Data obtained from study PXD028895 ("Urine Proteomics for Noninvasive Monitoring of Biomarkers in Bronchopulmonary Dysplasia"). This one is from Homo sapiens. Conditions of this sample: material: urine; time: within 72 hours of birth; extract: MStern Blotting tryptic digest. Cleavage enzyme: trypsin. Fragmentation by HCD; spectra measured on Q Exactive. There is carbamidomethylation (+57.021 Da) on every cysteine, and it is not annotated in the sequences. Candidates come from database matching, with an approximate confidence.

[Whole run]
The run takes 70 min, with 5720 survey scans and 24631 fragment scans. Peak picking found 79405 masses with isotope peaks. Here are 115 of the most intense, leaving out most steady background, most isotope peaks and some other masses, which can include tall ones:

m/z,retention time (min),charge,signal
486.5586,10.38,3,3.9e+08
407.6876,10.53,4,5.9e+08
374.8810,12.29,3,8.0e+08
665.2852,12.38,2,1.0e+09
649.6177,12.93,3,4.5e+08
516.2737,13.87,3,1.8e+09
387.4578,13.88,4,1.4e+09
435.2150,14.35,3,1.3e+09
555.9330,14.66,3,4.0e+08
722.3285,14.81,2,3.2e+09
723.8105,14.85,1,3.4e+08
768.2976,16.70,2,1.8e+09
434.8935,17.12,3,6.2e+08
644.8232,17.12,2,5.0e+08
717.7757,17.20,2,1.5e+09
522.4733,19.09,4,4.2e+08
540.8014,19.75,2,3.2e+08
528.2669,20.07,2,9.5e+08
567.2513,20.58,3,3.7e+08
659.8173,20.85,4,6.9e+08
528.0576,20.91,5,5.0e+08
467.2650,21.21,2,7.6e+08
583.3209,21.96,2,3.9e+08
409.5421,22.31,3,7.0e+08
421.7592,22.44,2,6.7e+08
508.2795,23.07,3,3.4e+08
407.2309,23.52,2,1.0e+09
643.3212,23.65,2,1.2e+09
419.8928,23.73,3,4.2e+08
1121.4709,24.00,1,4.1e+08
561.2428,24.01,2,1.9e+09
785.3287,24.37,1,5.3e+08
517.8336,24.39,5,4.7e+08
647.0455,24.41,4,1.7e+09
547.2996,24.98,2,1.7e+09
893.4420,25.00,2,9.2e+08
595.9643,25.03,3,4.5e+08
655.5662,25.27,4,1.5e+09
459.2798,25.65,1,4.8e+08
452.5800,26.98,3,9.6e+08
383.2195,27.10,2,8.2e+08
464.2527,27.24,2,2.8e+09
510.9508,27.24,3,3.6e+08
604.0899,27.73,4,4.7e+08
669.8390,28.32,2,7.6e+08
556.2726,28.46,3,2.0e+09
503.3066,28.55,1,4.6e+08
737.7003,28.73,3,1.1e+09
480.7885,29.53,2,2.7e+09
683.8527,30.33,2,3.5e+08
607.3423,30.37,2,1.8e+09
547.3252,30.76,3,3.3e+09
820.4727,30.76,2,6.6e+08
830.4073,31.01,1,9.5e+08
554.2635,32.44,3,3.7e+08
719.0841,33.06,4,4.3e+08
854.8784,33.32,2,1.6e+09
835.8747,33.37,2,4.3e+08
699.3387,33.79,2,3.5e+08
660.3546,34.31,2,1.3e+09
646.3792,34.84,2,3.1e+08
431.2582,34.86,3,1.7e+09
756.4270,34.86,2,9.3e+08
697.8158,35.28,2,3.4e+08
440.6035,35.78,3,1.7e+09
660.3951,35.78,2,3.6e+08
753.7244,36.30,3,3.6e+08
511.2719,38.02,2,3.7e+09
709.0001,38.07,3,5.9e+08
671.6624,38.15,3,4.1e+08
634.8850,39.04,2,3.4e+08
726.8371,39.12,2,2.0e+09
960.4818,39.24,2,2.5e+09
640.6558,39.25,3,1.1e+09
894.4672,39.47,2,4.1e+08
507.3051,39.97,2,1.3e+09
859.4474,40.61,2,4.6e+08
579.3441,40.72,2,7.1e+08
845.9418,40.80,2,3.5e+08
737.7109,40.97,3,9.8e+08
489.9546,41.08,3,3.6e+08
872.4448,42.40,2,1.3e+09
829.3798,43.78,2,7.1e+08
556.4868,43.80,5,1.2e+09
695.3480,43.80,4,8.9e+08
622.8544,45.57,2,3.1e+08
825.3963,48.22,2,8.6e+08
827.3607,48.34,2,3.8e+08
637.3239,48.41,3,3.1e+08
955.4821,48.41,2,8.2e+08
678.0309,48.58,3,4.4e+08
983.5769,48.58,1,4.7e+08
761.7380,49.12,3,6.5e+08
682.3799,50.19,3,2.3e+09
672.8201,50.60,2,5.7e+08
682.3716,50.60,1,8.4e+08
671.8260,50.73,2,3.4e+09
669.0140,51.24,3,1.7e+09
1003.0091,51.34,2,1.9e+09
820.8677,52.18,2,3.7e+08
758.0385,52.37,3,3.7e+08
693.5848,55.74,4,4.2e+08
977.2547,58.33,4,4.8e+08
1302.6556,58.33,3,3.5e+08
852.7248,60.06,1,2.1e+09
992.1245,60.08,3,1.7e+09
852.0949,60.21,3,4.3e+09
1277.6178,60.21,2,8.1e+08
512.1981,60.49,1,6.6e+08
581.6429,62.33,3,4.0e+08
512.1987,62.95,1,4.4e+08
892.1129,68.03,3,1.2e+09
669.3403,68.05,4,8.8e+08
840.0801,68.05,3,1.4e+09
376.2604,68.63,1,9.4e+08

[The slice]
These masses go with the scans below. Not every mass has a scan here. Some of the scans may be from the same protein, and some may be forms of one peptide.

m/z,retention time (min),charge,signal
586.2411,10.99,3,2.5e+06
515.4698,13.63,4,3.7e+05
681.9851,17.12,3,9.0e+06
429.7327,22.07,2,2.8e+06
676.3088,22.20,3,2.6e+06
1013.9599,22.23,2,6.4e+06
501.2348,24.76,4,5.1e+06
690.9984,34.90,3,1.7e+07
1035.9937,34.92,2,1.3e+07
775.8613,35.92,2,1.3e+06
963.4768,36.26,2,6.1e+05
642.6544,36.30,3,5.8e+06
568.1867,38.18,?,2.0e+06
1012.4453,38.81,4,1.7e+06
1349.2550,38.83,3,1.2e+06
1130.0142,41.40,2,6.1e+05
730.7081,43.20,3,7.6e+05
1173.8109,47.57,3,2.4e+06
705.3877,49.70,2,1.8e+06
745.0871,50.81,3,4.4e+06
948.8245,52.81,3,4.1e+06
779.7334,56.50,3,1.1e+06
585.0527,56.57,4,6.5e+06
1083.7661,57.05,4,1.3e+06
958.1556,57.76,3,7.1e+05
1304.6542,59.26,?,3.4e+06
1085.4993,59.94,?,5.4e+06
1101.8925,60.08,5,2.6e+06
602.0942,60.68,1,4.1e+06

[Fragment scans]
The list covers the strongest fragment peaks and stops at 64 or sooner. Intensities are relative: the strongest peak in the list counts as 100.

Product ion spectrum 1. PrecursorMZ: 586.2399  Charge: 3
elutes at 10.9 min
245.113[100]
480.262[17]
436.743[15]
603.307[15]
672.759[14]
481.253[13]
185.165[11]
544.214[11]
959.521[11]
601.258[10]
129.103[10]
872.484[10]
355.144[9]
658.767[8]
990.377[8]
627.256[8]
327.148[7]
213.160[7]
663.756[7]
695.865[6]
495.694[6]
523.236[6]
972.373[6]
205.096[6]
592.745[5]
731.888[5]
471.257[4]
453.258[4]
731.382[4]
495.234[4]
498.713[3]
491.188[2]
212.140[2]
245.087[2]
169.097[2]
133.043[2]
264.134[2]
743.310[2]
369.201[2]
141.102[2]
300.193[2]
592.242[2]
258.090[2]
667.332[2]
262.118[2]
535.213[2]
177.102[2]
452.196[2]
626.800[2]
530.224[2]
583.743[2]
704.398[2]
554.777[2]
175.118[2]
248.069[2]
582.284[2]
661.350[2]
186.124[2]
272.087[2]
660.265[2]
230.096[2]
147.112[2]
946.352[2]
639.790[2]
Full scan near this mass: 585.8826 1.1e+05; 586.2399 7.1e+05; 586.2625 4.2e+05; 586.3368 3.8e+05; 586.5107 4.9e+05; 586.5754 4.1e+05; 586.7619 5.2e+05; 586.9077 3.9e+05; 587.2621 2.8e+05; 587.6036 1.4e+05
Peptide call: SCDKTHTCPPCPAPE (prob. 99%)
Protein: Immunoglobulin gamma-1 heavy chain (P0DOX5) (or a close relative)
Annotated peaks:
mz,ion
133.043,imm(C(cam))
141.102,internal PA-CO
169.097,internal PA
230.096,internal CP-CO
245.113,y2
248.069,b2
258.090,internal CP
355.144,internal CPP
452.196,internal PPCP
491.188,b4
495.694,b8++
523.236,internal PPCPA
535.213,b9-H2O++
544.214,b9++
583.743,b10-H2O++
592.242,b5
592.745,b10++
663.756,b11-H2O++
672.759,b11++
972.373,b8-H2O
990.377,b8

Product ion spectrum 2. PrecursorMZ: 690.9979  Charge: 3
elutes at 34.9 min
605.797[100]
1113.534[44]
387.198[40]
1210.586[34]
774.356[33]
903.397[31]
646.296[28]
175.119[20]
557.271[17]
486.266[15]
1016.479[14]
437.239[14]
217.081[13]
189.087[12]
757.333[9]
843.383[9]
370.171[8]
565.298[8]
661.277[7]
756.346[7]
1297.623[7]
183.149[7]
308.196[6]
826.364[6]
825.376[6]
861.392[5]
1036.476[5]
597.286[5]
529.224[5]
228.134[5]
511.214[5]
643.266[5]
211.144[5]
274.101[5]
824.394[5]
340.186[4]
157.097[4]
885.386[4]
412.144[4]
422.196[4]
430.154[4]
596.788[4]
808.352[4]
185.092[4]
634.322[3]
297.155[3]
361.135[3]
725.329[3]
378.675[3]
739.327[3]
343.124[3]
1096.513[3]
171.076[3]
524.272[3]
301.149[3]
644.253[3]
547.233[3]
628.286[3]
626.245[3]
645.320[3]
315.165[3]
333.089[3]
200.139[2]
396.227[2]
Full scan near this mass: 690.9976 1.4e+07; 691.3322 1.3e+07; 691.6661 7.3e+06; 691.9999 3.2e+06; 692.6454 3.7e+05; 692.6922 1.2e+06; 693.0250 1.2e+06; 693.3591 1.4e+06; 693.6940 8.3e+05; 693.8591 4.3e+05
Peptide call: SEGSSVNLSPPLEQCVPDR (prob. 99%)
Protein: Prothrombin (F2, P00734)
Annotated peaks:
mz,ion
157.097,internal SP-CO
175.119,y1
183.149,internal PL-CO
185.092,internal SP
189.087,a2
200.139,internal NL-CO
211.144,internal PL
217.081,b2
228.134,internal NL
274.101,b3
297.155,internal NLS-H2O
301.149,internal SVN
308.196,internal PPL
315.165,internal NLS
340.186,internal PLE
343.124,b4-H2O
361.135,b4
370.171,y3-NH3
378.675,y6-H2O++
387.198,y3
430.154,b5-H2O
437.239,internal PPLE
486.266,y4
529.224,b6-H2O
547.233,b6
557.271,y9++
565.298,internal PPLEQ
596.788,y10-H2O++
597.286,y10-NH3++
605.797,y10++
628.286,y5-H2O
643.266,b7-H2O
644.253,b7-NH3
646.296,y5
661.277,b7
725.329,internal PPLEQC
756.346,b8-H2O
757.333,b8-NH3
774.356,b8
843.383,b9-H2O
861.392,b9
885.386,y7-H2O
903.397,y7
1016.479,y8
1096.513,y9-NH3
1113.534,y9
1210.586,y10
1297.623,b13

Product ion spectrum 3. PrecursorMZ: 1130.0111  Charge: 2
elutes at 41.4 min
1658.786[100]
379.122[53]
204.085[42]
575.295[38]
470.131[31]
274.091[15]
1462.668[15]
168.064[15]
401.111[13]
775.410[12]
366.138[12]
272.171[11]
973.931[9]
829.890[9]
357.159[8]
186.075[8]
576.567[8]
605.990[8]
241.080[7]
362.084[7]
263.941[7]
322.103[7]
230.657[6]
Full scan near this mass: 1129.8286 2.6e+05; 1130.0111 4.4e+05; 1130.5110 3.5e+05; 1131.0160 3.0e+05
Peptide call: (pyro)-QECSIPVCGQDQVTVAMTPR (prob. 90%)
Protein: Prothrombin (F2, P00734)
Annotated peaks:
mz,ion
241.080,b2
272.171,y2
357.159,internal PVC
401.111,b3
470.131,b4-H2O
575.295,y5
775.410,y7
829.890,y15++
1462.668,y13
1658.786,y15

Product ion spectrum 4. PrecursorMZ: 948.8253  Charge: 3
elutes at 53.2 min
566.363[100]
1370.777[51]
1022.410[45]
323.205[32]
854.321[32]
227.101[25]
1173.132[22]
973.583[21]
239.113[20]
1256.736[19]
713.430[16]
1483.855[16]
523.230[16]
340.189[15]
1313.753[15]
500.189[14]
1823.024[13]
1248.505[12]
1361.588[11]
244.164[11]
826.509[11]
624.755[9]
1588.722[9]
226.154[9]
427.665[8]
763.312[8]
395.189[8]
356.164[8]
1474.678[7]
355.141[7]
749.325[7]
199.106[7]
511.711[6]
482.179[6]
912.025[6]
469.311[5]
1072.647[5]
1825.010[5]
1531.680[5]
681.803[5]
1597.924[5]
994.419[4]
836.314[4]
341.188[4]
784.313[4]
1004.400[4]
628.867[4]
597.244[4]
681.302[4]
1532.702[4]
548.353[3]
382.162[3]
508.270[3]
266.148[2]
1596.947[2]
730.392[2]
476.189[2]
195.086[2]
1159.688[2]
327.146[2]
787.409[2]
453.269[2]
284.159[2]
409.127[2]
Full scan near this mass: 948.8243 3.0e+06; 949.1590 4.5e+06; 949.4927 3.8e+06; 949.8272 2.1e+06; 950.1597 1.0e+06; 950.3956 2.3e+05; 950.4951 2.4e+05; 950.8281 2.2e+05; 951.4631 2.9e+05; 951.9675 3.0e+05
Peptide call: THTCPPCPAPELLGGPSVFLFPPKPK (prob. 98%)
Protein: Immunoglobulin gamma-1 heavy chain (P0DOX5) (or a close relative)
Annotated peaks:
mz,ion
199.106,internal PE-CO
226.154,y2-H2O
227.101,internal PE
239.113,b2
244.164,y2
266.148,internal PAP
284.159,internal PSV
323.205,internal PPK
355.141,internal CPP
395.189,internal PAPE
427.665,b7++
453.269,internal PELL
469.311,y4
476.189,b8++
482.179,b4-H2O
500.189,b4
508.270,internal PAPEL
511.711,b9++
523.230,internal PPCPA
566.363,y5
597.244,b5
624.755,b11++
628.867,y11++
681.302,b12++
681.803,b12++ isotope
713.430,y6
826.509,y7
836.314,b7-H2O
854.321,b7
912.025,y17++
973.583,y8
994.419,a9
1004.400,b9-H2O
1022.410,b9
1072.647,y9
1159.688,y10
1173.132,y22++
1248.505,b11
1256.736,y11
1313.753,y12
1361.588,b12
1370.777,y13
1474.678,b13
1483.855,y14
1531.680,b14
1588.722,b15
1596.947,y15
1823.024,y17

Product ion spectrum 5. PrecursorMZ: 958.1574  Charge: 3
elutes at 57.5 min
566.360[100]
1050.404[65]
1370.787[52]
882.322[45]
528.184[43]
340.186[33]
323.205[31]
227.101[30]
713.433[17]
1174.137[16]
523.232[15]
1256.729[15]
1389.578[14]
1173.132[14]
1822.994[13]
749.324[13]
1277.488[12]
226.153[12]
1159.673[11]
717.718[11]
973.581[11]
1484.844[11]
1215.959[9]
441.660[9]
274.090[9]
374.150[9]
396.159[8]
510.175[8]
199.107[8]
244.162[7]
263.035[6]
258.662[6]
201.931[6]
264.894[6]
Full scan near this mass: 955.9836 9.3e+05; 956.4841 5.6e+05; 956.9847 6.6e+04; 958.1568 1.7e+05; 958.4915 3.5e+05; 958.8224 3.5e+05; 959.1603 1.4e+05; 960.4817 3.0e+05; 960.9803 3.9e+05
Peptide call: (fo)-THTCPPCPAPELLGGPSVFLFPPKPK (prob. 35%); else anything else (prob. 65%)
Protein: Immunoglobulin gamma-1 heavy chain (P0DOX5) (or a close relative), if the peptide is right
Annotated peaks:
mz,ion
199.107,internal PE-CO
226.153,y2-H2O
227.101,internal PE
244.162,y2
323.205,internal PPK
340.186,internal PEL
441.660,b7++
510.175,b4-H2O
523.232,internal PPCPA
528.184,b4
566.360,y5
713.433,y6
882.322,b7
973.581,y8
1050.404,b9
1159.673,y10
1173.132,y22++
1256.729,y11
1370.787,y13
1389.578,b12

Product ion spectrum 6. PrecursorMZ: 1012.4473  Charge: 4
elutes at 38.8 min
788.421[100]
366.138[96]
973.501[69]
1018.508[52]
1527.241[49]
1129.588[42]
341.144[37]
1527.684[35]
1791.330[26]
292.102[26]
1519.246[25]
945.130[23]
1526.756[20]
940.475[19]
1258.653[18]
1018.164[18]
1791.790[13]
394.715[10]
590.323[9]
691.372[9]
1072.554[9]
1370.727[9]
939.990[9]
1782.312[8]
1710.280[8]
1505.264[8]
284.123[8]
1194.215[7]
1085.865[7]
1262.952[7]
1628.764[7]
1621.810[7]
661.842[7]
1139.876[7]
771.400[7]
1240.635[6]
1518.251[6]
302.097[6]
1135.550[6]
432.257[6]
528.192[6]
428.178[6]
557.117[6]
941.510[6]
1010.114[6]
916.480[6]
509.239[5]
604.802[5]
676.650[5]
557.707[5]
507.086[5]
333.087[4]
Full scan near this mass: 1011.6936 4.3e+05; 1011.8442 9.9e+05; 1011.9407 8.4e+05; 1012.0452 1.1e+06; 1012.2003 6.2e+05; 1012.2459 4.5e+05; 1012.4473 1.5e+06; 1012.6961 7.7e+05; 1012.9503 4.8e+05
Peptide call: AETEDEDEGTEGEDEGAQWSPQDPALQGVGQPTGTGSIR as its M+3 isotope (prob. 70%); else AETEDEDEGTEGEDEGAQWSPQDPALQ(deam)GVGQPTGTGSIR as its M+2 isotope (prob. 15%); else anything else (prob. 15%)
Protein: A disintegrin and metalloproteinase with thrombospondin motifs 1 (ADAMTS1, Q9UHI8)
Annotated peaks, assuming the first:
mz,ion
284.123,b3-H2O
302.097,internal DEG
341.144,internal PQD
394.715,y8++
428.178,internal SPQD
432.257,y4
528.192,b5-H2O
590.323,y6
691.372,y7
771.400,y8-NH3
788.421,y8
916.480,y9
939.990,y19++
973.501,y10
1129.588,y12
1240.635,y13-NH3
1370.727,y14

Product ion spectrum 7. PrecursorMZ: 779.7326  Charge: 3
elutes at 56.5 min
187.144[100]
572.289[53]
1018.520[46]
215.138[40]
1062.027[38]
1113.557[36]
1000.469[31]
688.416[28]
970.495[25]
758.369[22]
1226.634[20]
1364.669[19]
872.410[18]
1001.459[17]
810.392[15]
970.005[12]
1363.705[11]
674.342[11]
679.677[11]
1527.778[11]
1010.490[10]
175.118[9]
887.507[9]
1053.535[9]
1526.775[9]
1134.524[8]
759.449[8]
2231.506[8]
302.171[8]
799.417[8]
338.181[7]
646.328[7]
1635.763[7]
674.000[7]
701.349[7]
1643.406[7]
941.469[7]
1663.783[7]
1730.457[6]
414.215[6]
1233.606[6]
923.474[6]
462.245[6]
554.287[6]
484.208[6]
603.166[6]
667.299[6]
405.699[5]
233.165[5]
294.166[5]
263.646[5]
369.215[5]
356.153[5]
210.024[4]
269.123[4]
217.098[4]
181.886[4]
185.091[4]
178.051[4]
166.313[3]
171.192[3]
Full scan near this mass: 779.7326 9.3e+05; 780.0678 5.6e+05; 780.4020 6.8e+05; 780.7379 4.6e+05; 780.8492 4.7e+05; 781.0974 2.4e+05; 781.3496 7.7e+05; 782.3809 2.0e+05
Peptide call: TLSPGNQLYHLIQNWPHYR (prob. 99%)
Protein: Peptidoglycan recognition protein 1 (PGLYRP1, O75594)
Annotated peaks:
mz,ion
175.118,y1
185.091,internal SP
187.144,a2
215.138,b2
269.123,internal PGN
302.171,b3
338.181,y2
356.153,internal SPGN
414.215,internal LYH
572.289,y4
758.369,y5
872.410,y6
923.474,b16-NH3++
941.469,y14++
1000.469,y7
1018.520,y16++
1062.027,y17++
1113.557,y8
1226.634,y9
1363.705,y10
1526.775,y11
1527.778,y11 isotope

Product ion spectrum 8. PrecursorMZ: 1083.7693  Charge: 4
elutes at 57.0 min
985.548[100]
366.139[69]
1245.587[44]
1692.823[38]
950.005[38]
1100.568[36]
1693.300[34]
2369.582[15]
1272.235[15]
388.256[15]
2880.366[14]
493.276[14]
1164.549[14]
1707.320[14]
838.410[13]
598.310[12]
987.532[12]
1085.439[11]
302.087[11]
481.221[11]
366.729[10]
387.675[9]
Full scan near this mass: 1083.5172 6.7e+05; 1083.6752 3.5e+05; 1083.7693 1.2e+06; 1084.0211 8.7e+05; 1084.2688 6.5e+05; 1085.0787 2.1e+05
Peptide call: EAGHSVSGIYMIKPENSNGPMQLWCENSLDPGGWTVIQK as its M+2 isotope (prob. 55%); else anything else (prob. 45%)
Protein: Angiopoietin-related protein 1 (ANGPTL1, O95841), if the peptide is right
Annotated peaks:
mz,ion
388.256,y3
493.276,y9++
838.410,b9
985.548,y9
1100.568,y10
1164.549,b22++
1245.587,b12

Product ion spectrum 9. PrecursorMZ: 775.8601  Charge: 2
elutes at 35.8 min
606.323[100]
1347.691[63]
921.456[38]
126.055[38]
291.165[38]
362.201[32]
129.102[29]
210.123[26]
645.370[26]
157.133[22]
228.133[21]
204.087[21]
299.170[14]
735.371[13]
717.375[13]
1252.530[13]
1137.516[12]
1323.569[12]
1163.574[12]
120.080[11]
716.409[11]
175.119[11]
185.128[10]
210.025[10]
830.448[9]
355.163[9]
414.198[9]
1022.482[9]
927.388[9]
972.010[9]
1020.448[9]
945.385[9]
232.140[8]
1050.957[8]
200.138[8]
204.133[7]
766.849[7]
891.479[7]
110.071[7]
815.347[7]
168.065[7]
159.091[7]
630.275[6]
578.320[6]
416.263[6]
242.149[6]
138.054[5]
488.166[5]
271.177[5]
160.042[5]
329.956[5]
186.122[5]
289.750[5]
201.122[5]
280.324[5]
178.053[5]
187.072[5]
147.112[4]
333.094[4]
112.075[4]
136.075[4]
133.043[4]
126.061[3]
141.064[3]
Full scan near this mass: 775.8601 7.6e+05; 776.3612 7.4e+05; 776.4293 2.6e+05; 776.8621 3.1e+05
Peptide call: (fo)-KAADDTWEPFASGK (prob. 50%); else K(fo)AADDTWEPFASGK (prob. 35%); else anything else (prob. 15%)
Protein: Transthyretin (TTR, P02766)
Annotated peaks, assuming the first:
mz,ion
120.080,imm(F)
129.102,a1
147.112,y1
159.091,imm(W)
186.122,y2-H2O
187.072,internal AD
200.138,a2
204.133,y2
210.123,b2-H2O
228.133,b2
271.177,a3
291.165,y3
299.170,b3
362.201,y4
414.198,b4
606.323,y6
630.275,b6
735.371,y7
766.849,prec-H2O++
927.388,b8-H2O
945.385,b8
1022.482,y9
1137.516,y10
1252.530,y11
1323.569,y12

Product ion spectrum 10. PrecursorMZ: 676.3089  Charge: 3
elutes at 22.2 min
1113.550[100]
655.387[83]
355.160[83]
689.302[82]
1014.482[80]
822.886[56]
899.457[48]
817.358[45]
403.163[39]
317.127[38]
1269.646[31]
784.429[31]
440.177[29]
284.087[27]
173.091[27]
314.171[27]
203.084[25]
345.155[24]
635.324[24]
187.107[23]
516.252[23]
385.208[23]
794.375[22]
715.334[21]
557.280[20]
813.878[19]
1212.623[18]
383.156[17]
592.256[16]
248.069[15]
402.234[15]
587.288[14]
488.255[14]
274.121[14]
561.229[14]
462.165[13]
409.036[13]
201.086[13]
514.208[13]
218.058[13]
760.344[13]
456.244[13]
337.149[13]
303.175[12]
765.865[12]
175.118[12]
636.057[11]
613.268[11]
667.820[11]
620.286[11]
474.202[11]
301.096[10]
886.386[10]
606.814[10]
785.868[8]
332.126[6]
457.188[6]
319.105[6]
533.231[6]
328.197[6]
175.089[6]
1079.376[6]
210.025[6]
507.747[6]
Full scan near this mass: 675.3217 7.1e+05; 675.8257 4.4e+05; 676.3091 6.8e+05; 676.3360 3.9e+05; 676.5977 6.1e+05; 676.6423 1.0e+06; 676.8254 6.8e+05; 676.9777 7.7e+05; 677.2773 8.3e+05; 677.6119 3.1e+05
Peptide call: (pyro)-QGDVGGTCGVVDDEPRPTGK (prob. 99%)
Protein: A disintegrin and metalloproteinase with thrombospondin motifs 1 (ADAMTS1, Q9UHI8)
Annotated peaks:
mz,ion
187.107,y2-NH3
218.058,internal CG
284.087,b3
301.096,internal GTC-H2O
314.171,internal VVD
317.127,internal CGV
319.105,internal GTC
328.197,y6++
355.160,a4
383.156,b4
385.208,y4-NH3
402.234,y4
440.177,b5
507.747,y9++
557.280,y10++
606.814,y11++
620.286,y18+++
635.324,y12++
655.387,y6
715.334,y13++
765.865,y14++
784.429,y7
785.868,y15-NH3++
794.375,y15++
813.878,y16-H2O++
822.886,y16++
899.457,y8
1014.482,y9
1113.550,y10
1212.623,y11
1269.646,y12

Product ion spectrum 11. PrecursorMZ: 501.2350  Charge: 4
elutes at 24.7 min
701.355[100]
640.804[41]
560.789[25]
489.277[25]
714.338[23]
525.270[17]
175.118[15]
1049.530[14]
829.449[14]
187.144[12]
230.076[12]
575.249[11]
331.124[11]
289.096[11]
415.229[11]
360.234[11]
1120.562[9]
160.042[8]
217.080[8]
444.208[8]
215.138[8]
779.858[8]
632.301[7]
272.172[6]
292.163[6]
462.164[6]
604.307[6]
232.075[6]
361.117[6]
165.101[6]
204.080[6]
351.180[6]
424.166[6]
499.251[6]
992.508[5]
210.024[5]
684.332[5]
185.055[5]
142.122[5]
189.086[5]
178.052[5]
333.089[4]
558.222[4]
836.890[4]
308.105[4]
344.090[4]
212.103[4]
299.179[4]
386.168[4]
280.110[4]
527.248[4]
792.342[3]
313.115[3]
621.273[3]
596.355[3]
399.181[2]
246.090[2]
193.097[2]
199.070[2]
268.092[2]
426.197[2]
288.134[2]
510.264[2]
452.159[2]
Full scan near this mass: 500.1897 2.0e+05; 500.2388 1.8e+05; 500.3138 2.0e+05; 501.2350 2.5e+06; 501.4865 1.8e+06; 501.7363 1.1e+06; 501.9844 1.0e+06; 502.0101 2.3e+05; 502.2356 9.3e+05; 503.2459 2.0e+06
Peptide call: ITDNMFCAGYKPDEGKR (prob. 99%)
Protein: Prothrombin (F2, P00734)
Annotated peaks:
mz,ion
175.118,y1
187.144,a2
189.086,internal TD-CO
199.070,internal TD-H2O
204.080,internal CA-CO
215.138,b2
217.080,internal TD
230.076,internal DN
232.075,internal CA
246.090,internal NM
280.110,internal FC-CO
289.096,internal CAG
292.163,internal YK
308.105,internal FC
313.115,internal TDN-H2O
331.124,internal TDN
351.180,y6++
360.234,y3
361.117,internal DNM
415.229,y7++
426.197,b4-H2O
444.208,b4
452.159,internal CAGY
462.164,internal TDNM
489.277,y4
525.270,y9++
527.248,internal PDEGK
558.222,b5-NH3
560.789,y10++
575.249,b5
604.307,y5
640.804,y11++
684.332,y6-NH3
701.355,y6
714.338,y12++
779.858,y13++
829.449,y7
992.508,y8
1049.530,y9
1120.562,y10

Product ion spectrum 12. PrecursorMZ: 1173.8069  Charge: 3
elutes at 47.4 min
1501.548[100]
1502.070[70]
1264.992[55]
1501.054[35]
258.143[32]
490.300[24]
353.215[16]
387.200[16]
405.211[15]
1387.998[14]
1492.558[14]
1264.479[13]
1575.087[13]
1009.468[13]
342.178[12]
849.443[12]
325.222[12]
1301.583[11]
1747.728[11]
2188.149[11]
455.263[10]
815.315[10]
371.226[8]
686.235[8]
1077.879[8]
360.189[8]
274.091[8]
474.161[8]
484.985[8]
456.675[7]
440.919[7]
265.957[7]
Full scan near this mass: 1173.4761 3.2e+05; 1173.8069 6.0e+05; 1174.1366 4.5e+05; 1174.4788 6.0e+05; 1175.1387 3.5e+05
Peptide call: GLSLFPESCPDFCCGTCDDQYCCSDVLKK as its M+1 isotope (prob. 70%); else anything else (prob. 30%)
Protein: Protein shisa-5 (SHISA5, Q8N114), if the peptide is right
Annotated peaks:
mz,ion
258.143,b3
353.215,b4-H2O
371.226,b4
474.161,internal PESC
686.235,internal PESCPD
849.443,y7
1009.468,y8
1264.479,y20++
1387.998,y22++
1501.054,y24++
1501.548,y24++ isotope

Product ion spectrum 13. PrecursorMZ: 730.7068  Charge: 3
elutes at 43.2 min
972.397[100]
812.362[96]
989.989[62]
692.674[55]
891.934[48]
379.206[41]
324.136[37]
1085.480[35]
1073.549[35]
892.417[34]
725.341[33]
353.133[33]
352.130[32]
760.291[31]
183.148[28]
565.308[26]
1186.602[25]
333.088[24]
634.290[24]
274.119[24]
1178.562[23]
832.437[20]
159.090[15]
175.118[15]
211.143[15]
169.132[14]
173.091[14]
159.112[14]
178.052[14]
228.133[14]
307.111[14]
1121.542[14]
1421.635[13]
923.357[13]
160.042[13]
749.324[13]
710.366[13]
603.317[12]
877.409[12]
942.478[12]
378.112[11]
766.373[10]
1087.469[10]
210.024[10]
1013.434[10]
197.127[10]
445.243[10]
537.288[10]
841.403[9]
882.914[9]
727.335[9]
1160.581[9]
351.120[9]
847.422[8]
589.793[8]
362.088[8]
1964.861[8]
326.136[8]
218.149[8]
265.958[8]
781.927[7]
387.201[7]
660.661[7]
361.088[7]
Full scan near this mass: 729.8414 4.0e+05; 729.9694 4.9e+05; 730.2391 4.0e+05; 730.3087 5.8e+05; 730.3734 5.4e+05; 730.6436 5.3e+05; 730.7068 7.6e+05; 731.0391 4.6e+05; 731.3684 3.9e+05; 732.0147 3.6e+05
Peptide call: IPPVTFINEGPFKDCQQAK as its M+1 isotope (prob. 99%)
Protein: Angiopoietin-related protein 1 (ANGPTL1, O95841)
Annotated peaks:
mz,ion
183.148,a2
211.143,b2
218.149,y2
445.243,internal PVTF
589.793,y10++
634.290,y5
692.674,y18+++
749.324,y6
841.403,y14++
877.409,y7
882.914,y15-H2O++
891.934,y15++
989.989,y17++
1121.542,y9
1178.562,y10
1421.635,y12

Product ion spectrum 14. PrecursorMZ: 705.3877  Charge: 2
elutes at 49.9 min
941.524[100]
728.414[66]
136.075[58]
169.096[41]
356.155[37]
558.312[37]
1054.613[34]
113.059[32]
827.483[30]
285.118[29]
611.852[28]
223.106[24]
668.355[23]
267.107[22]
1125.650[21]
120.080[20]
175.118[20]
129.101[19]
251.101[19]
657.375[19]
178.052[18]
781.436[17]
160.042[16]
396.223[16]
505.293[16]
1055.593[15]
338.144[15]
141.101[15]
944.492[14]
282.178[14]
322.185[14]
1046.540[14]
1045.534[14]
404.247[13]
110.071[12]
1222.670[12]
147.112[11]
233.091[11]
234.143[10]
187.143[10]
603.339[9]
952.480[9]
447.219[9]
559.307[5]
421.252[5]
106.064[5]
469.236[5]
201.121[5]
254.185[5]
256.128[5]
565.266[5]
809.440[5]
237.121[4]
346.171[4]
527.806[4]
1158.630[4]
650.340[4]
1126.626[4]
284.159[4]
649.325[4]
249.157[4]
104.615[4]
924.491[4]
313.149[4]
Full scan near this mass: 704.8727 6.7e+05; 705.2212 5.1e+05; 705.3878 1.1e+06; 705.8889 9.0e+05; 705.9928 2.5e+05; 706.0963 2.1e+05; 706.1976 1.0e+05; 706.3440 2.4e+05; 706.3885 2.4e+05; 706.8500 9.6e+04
Peptide call: (carb)-GSPAINVAVHVFR (prob. 85%); else anything else (prob. 15%)
Protein: Transthyretin (TTR, P02766)
Annotated peaks:
mz,ion
110.071,imm(H)
120.080,imm(F)
141.101,internal PA-CO
169.096,internal PA
175.118,y1
256.128,internal SPA
267.107,b3-H2O
282.178,internal PAI
285.118,b3
322.185,y2
338.144,b4-H2O
356.155,b4
396.223,internal PAIN
421.252,y3
469.236,b5
527.806,y9++
558.312,y4
565.266,b6-H2O
603.339,y11-NH3++
611.852,y11++
657.375,y5
728.414,y6
827.483,y7
924.491,y8-NH3
941.524,y8
1054.613,y9
1125.650,y10

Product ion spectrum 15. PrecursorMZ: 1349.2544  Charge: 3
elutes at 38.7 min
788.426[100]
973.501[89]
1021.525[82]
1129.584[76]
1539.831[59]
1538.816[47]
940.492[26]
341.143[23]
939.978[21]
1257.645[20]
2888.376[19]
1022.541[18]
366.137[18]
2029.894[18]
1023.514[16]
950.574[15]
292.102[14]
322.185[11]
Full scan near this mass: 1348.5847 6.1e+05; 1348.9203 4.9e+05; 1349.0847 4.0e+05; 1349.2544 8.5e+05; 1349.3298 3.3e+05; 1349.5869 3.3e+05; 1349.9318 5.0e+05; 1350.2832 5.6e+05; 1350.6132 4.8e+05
Peptide call: AETEDEDEGTEGEDEGAQWSPQDPALQGVGQPTGTGSIR as its M+2 isotope (prob. 55%); else anything else (prob. 45%)
Protein: A disintegrin and metalloproteinase with thrombospondin motifs 1 (ADAMTS1, Q9UHI8), if the peptide is right
Annotated peaks:
mz,ion
341.143,internal PQD
788.426,y8
939.978,y19++
973.501,y10
1129.584,y12
1257.645,y13
1538.816,y16
1539.831,y16 isotope

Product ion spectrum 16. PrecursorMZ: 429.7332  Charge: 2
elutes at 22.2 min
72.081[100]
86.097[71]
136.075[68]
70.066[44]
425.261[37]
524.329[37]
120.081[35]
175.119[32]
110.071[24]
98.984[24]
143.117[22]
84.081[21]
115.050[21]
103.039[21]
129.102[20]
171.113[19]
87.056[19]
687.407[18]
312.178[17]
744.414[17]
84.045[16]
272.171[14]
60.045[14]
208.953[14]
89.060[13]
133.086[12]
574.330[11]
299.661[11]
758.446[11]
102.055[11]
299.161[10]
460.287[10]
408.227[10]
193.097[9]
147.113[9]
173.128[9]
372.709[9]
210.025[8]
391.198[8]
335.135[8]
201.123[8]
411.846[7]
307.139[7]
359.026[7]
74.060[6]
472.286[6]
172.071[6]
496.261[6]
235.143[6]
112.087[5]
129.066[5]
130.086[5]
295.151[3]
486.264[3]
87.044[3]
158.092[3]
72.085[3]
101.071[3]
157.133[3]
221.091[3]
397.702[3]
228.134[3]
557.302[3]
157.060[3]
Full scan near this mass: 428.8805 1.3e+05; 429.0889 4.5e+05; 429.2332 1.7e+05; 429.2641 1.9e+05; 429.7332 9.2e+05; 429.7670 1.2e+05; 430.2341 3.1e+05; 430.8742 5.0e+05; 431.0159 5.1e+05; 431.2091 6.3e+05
Peptide call: (carb)-AGYVLHR (prob. 85%); else anything else (prob. 15%)
Protein: Mannan-binding lectin serine protease 2 (MASP2, O00187)
Annotated peaks:
mz,ion
72.081,imm(V)
86.097,imm(L/I)
87.056,a1
110.071,imm(H)
112.087,imm(R-NH3)
115.050,b1
136.075,imm(Y)
158.092,y1-NH3
172.071,b2
175.119,y1
193.097,internal GY-CO
221.091,internal GY
295.151,y2-NH3
307.139,a3
312.178,y2
335.135,b3
372.709,y6++
425.261,y3
524.329,y4
744.414,y6

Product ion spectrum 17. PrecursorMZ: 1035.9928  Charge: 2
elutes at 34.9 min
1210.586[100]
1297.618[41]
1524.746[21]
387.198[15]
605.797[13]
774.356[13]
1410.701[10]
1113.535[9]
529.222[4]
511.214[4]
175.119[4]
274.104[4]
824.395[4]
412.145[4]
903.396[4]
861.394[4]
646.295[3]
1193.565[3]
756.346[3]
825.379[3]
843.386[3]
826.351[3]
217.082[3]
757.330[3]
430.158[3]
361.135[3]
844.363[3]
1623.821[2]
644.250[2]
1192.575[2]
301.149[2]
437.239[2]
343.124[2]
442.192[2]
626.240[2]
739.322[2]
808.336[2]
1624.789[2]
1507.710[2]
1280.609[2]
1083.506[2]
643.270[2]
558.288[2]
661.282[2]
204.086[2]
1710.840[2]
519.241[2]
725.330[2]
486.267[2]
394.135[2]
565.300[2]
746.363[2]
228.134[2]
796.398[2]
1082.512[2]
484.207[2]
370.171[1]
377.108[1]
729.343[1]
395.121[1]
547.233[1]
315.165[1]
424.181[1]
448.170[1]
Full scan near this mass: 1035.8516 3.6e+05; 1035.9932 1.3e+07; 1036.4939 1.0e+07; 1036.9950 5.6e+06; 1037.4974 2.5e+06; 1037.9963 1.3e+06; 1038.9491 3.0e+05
Same neutral mass as scan 2, in a different charge state and at about the same time. The peaks in common include that scan's y1, y3, y4, y5, y7, y9, y10 and y10++.
Peptide call: SEGSSVNLSPPLEQCVPDR (prob. 99%)
Protein: Prothrombin (F2, P00734)
Annotated peaks:
mz,ion
175.119,y1
217.082,b2
228.134,internal NL
274.104,b3
301.149,internal SVN
315.165,internal NLS
343.124,b4-H2O
361.135,b4
370.171,y3-NH3
387.198,y3
430.158,b5-H2O
437.239,internal PPLE
448.170,b5
486.267,y4
519.241,a6
529.222,b6-H2O
547.233,b6
565.300,internal PPLEQ
605.797,y10++
643.270,b7-H2O
644.250,b7-NH3
646.295,y5
661.282,b7
725.330,internal PPLEQC
746.363,a8
756.346,b8-H2O
757.330,b8-NH3
774.356,b8
843.386,b9-H2O
844.363,b9-NH3
861.394,b9
903.396,y7
1113.535,y9
1192.575,y10-H2O
1193.565,y10-NH3
1210.586,y10
1280.609,b13-NH3
1297.618,b13
1410.701,y12
1507.710,y13-NH3
1524.746,y13
1623.821,y14
1710.840,y15

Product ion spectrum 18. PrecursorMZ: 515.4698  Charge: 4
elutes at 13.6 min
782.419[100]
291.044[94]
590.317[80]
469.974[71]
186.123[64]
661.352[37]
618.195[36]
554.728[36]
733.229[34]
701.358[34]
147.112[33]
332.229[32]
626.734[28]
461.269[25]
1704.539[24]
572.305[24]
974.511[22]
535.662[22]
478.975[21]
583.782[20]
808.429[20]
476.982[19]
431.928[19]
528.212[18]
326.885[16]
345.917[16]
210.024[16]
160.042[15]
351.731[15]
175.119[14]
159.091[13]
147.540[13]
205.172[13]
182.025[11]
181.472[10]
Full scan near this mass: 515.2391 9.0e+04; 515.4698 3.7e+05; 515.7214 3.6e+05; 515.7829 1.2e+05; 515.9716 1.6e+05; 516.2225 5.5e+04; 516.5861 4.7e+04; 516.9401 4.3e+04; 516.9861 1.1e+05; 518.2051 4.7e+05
Peptide call: no confident match

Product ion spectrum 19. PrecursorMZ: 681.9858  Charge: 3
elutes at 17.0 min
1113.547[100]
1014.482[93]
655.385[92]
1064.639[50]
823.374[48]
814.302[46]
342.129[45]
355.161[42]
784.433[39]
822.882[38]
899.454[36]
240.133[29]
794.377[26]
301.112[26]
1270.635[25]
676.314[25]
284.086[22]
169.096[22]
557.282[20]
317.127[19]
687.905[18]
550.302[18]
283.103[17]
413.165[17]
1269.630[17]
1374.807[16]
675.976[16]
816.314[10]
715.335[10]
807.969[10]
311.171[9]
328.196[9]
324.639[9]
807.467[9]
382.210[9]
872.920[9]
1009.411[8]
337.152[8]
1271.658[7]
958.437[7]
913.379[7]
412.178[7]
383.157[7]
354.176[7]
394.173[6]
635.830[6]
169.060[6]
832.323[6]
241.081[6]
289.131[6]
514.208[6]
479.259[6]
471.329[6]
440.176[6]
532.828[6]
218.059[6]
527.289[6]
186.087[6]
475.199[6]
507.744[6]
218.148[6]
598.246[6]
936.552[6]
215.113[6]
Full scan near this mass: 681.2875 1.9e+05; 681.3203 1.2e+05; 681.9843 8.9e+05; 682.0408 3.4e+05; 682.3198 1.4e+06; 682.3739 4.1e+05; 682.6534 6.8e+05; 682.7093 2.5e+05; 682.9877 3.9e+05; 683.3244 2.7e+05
Compared with scan 10, the neutral mass is about 17.03 Da heavier. Recurring here: scan 10's y9, y9++, y10, y10++, y12, y13++, y15++ and y16++. Moved by the same mass: that scan's b3 to 301.112.
Peptide call: QGDVGGTCGVVDDEPRPTGK (prob. 99%)
Protein: A disintegrin and metalloproteinase with thrombospondin motifs 1 (ADAMTS1, Q9UHI8)
Annotated peaks:
mz,ion
169.060,b2-NH3
186.087,b2
218.059,internal CG
283.103,b3-H2O
284.086,b3-NH3
301.112,b3
317.127,internal CGV
328.196,y6++
342.129,internal DEP
383.157,b4-NH3
440.176,b5-NH3
507.744,y9++
557.282,y10++
598.246,b7-NH3
655.385,y6
675.976,prec-H2O+++
676.314,prec-NH3+++
715.335,y13++
784.433,y7
794.377,y15++
814.302,b9-H2O
822.882,y16++
832.323,b9
899.454,y8
913.379,b10-H2O
958.437,y19++
1014.482,y9
1113.547,y10
1269.630,y12
1270.635,y12 isotope

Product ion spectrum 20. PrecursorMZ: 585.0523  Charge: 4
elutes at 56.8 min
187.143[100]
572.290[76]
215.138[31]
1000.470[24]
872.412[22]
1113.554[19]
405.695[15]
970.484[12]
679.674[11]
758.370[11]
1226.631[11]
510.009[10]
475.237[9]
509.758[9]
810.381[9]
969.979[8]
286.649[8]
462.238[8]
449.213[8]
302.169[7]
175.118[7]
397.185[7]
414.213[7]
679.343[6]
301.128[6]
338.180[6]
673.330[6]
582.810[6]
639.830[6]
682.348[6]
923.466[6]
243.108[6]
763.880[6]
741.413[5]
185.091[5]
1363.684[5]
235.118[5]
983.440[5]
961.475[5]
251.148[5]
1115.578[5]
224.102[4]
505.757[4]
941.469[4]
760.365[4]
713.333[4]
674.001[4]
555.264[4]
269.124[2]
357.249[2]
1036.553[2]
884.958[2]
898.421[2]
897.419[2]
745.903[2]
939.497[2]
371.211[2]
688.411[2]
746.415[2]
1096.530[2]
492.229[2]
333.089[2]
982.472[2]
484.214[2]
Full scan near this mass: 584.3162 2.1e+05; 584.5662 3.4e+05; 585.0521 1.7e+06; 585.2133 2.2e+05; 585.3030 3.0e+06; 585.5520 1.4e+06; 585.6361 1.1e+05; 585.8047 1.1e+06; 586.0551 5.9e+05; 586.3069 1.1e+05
Same neutral mass as scan 7, at another charge and at about the same time. Shared peaks include that scan's y4, y5, y6, y7, y8, y9, y10 and y14++.
Peptide call: TLSPGNQLYHLIQNWPHYR (prob. 99%)
Protein: Peptidoglycan recognition protein 1 (PGLYRP1, O75594)
Annotated peaks:
mz,ion
175.118,y1
185.091,internal SP
187.143,a2
215.138,b2
235.118,internal PH
243.108,internal NQ
251.148,internal HL
269.124,internal PGN
286.649,y4++
301.128,internal YH
302.169,b3
338.180,y2
414.213,internal LYH
475.237,y3
492.229,y7-NH3++
509.758,y16++++
510.009,y16++++ isotope
555.264,y4-NH3
572.290,y4
673.330,internal PGNQLY
679.343,y16+++
679.674,y16+++ isotope
682.348,y10++
758.370,y5
763.880,y11++
872.412,y6
923.466,b16-NH3++
941.469,y14++
961.475,y15-NH3++
969.979,y15++
970.484,y15++ isotope
983.440,y7-NH3
1000.470,y7
1096.530,y8-NH3
1113.554,y8
1226.631,y9
1363.684,y10

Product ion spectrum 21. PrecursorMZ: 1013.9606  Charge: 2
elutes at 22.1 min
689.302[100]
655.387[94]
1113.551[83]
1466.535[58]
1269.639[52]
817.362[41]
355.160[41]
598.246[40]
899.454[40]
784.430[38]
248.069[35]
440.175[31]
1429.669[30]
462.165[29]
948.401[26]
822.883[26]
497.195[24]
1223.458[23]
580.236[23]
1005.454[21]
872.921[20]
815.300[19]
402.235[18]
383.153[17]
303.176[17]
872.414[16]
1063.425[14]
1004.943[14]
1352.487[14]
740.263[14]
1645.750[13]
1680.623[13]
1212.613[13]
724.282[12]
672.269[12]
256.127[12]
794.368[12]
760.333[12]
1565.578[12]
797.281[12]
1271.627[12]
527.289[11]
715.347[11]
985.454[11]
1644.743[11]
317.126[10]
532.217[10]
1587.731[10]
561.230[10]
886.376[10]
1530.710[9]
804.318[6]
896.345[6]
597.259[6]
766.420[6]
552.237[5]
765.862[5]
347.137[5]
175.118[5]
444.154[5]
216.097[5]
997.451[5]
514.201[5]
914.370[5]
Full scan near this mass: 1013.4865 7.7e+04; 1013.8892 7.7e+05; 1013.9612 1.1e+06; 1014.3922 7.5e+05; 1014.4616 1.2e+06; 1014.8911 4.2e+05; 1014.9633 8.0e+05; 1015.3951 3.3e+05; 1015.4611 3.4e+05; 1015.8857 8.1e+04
Same neutral mass as scan 10, at another charge and at about the same time. The peaks in common include that scan's y8, y10, y11, y12, y13++, y14++, y15++ and y16++.
Peptide call: (pyro)-QGDVGGTCGVVDDEPRPTGK (prob. 99%)
Protein: A disintegrin and metalloproteinase with thrombospondin motifs 1 (ADAMTS1, Q9UHI8)
Annotated peaks:
mz,ion
216.097,internal GGT
256.127,internal PTG
317.126,internal CGV
355.160,a4
383.153,b4
402.235,y4
440.175,b5
497.195,b6
580.236,b7-H2O
598.246,b7
655.387,y6
715.347,y13++
740.263,b8-H2O
765.862,y14++
766.420,y7-H2O
784.430,y7
794.368,y15++
797.281,b9-H2O
815.300,b9
822.883,y16++
872.414,y17++
872.921,y17++ isotope
896.345,b10-H2O
899.454,y8
914.370,b10
997.451,y9-NH3
1004.943,prec-H2O++
1005.454,prec-NH3++
1113.551,y10
1212.613,y11
1269.639,y12
1429.669,y13
1530.710,y14
1587.731,y15
1644.743,y16
1645.750,y16 isotope
Further peaks fit a co-eluting peptide: SCVDVNECDMGAPCEQR (2+), giving y1 175.118, b2 248.069, y2 303.176, b3 347.137, b4 462.165, b5 561.230, y5 689.302, y6 760.333, b7 804.318, y7 817.362, y8 948.401, y9 1063.425, y10 1223.458, y12 1466.535

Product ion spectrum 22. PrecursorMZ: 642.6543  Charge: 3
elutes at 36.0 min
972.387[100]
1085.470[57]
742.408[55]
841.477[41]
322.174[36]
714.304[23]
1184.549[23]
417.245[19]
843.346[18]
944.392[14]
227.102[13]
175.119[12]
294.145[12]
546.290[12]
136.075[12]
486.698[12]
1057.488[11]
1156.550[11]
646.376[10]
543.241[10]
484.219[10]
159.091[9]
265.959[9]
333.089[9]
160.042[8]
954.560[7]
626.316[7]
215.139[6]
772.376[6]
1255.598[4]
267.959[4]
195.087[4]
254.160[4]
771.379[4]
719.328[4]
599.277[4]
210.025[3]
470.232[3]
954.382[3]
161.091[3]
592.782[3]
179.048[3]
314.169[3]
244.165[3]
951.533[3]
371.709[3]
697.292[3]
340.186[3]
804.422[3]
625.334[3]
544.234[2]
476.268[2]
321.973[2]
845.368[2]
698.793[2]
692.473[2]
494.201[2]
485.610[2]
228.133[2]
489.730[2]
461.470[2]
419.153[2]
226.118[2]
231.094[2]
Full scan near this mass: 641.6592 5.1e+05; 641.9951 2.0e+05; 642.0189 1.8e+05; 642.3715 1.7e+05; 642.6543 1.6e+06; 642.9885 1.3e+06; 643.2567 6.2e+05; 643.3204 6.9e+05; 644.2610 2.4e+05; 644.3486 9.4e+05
Peptide call: RPSEEDEELVVPELER (prob. 99%)
Protein: A disintegrin and metalloproteinase with thrombospondin motifs 1 (ADAMTS1, Q9UHI8)
Annotated peaks:
mz,ion
175.119,y1
227.102,internal PE
254.160,b2
322.174,y5++
340.186,internal PEL
371.709,y6++
417.245,y3
470.232,b4
486.698,b8++
543.241,b9++
546.290,y4
599.277,b5
625.334,y5-H2O
626.316,y5-NH3
714.304,b6
742.408,y6
841.477,y7
843.346,b7
944.392,a8
954.382,b8-H2O
954.560,y8
972.387,b8
1085.470,b9
1156.550,a10
1184.549,b10

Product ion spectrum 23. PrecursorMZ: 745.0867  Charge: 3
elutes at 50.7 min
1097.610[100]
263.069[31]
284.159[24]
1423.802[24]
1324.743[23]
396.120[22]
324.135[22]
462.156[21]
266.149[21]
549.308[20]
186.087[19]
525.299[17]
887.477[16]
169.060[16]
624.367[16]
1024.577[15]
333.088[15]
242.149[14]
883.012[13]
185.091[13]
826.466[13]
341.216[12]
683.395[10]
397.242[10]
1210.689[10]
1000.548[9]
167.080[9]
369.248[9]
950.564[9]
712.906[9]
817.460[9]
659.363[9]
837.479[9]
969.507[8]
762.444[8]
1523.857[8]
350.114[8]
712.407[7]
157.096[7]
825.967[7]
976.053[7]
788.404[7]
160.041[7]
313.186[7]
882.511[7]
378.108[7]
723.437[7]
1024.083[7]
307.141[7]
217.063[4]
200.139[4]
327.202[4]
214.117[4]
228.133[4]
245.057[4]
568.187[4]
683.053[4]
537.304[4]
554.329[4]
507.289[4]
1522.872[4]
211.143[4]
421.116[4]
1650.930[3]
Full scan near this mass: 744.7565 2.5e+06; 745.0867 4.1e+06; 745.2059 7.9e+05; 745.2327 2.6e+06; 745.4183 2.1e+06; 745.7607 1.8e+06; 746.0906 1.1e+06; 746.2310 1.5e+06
Peptide call: GQPSVLQVVNLPIVERPVCK as its M+1 isotope (prob. 50%); else GQPSVLQ(deam)VVNLPIVERPVCK (prob. 15%); else anything else (prob. 35%)
Protein: Prothrombin (F2, P00734), if the peptide is right
Annotated peaks, assuming the first:
mz,ion
169.060,b2-NH3
186.087,b2
266.149,internal PSV-H2O
284.159,internal PSV
307.141,y2
313.186,internal VVN
327.202,internal QVV
341.216,internal VLQ
397.242,internal PSVL
525.299,internal PSVLQ
549.308,y9++
624.367,internal PSVLQV
659.363,y5
712.407,y12++
712.906,y12++ isotope
788.404,y6
817.460,y14-NH3++
825.967,y14++
826.466,y14++ isotope
882.511,y15++
883.012,y15++ isotope
887.477,y7
1000.548,y8
1024.083,y18++
1024.577,y18++ isotope
1097.610,y9
1210.689,y10
1324.743,y11
1423.802,y12
1522.872,y13
1650.930,y14

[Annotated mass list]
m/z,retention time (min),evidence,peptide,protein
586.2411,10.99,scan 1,SCDKTHTCPPCPAPE,Immunoglobulin gamma-1 heavy chain (P0DOX5) (or a close relative)
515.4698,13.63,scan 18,no label,-
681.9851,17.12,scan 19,QGDVGGTCGVVDDEPRPTGK,ADAMTS1
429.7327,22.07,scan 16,(carb)-AGYVLHR,MASP2
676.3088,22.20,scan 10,(pyro)-QGDVGGTCGVVDDEPRPTGK,ADAMTS1
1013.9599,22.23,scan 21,(pyro)-QGDVGGTCGVVDDEPRPTGK,ADAMTS1
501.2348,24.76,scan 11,ITDNMFCAGYKPDEGKR,F2
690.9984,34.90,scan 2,SEGSSVNLSPPLEQCVPDR,F2
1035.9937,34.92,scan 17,SEGSSVNLSPPLEQCVPDR,F2
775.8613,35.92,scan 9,(fo)-KAADDTWEPFASGK (site uncertain),TTR
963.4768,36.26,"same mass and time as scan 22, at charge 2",RPSEEDEELVVPELER,ADAMTS1
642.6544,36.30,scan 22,RPSEEDEELVVPELER,ADAMTS1
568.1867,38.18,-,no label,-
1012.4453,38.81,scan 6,AETEDEDEGTEGEDEGAQWSPQDPALQGVGQPTGTGSIR as its M+3 isotope (uncertain),ADAMTS1
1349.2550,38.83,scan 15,AETEDEDEGTEGEDEGAQWSPQDPALQGVGQPTGTGSIR as its M+2 isotope (uncertain),"ADAMTS1, if the peptide is right"
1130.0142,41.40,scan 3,(pyro)-QECSIPVCGQDQVTVAMTPR,F2
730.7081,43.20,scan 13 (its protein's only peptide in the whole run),IPPVTFINEGPFKDCQQAK as its M+1 isotope,ANGPTL1 (rests on one peptide)
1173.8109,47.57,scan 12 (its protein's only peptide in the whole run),GLSLFPESCPDFCCGTCDDQYCCSDVLKK as its M+1 isotope (uncertain),"SHISA5, if the peptide is right (rests on one peptide)"
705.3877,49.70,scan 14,(carb)-GSPAINVAVHVFR,TTR
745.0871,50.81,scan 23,GQPSVLQVVNLPIVERPVCK as its M+1 isotope (uncertain),"F2, if the peptide is right"
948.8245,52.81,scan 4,THTCPPCPAPELLGGPSVFLFPPKPK,Immunoglobulin gamma-1 heavy chain (P0DOX5) (or a close relative)
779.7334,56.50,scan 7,TLSPGNQLYHLIQNWPHYR,PGLYRP1
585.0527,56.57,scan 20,TLSPGNQLYHLIQNWPHYR,PGLYRP1
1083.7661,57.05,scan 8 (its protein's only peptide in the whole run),EAGHSVSGIYMIKPENSNGPMQLWCENSLDPGGWTVIQK as its M+2 isotope (uncertain),"ANGPTL1, if the peptide is right (rests on one peptide)"
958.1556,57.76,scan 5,(fo)-THTCPPCPAPELLGGPSVFLFPPKPK (only a guess),"Immunoglobulin gamma-1 heavy chain (P0DOX5) (or a close relative), if the peptide is right"
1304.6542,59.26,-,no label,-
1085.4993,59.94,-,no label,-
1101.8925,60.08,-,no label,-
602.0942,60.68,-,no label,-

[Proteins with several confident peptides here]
- Scans 1 and 4: 2 peptides of Immunoglobulin gamma-1 heavy chain (P0DOX5). These scans cover residues 221-250 of its 449 residues. Each could also come from a close relative. Scan 5 may belong here too.
- Scans 2, 3, 11 and 17: 3 peptides of Prothrombin (F2, P00734). These scans cover residues 179-217 and 544-560 of its 622 residues. Scan 23 may belong here too.
- Scans 6, 10, 19, 21 and 22: 3 peptides of A disintegrin and metalloproteinase with thrombospondin motifs 1 (ADAMTS1, Q9UHI8). These scans cover residues 52-67 and 191-249 of its 967 residues. Scan 15 may belong here too.
- Scans 9 and 14: 2 peptides of Transthyretin (TTR, P02766). These scans cover residues 42-68 of its 147 residues.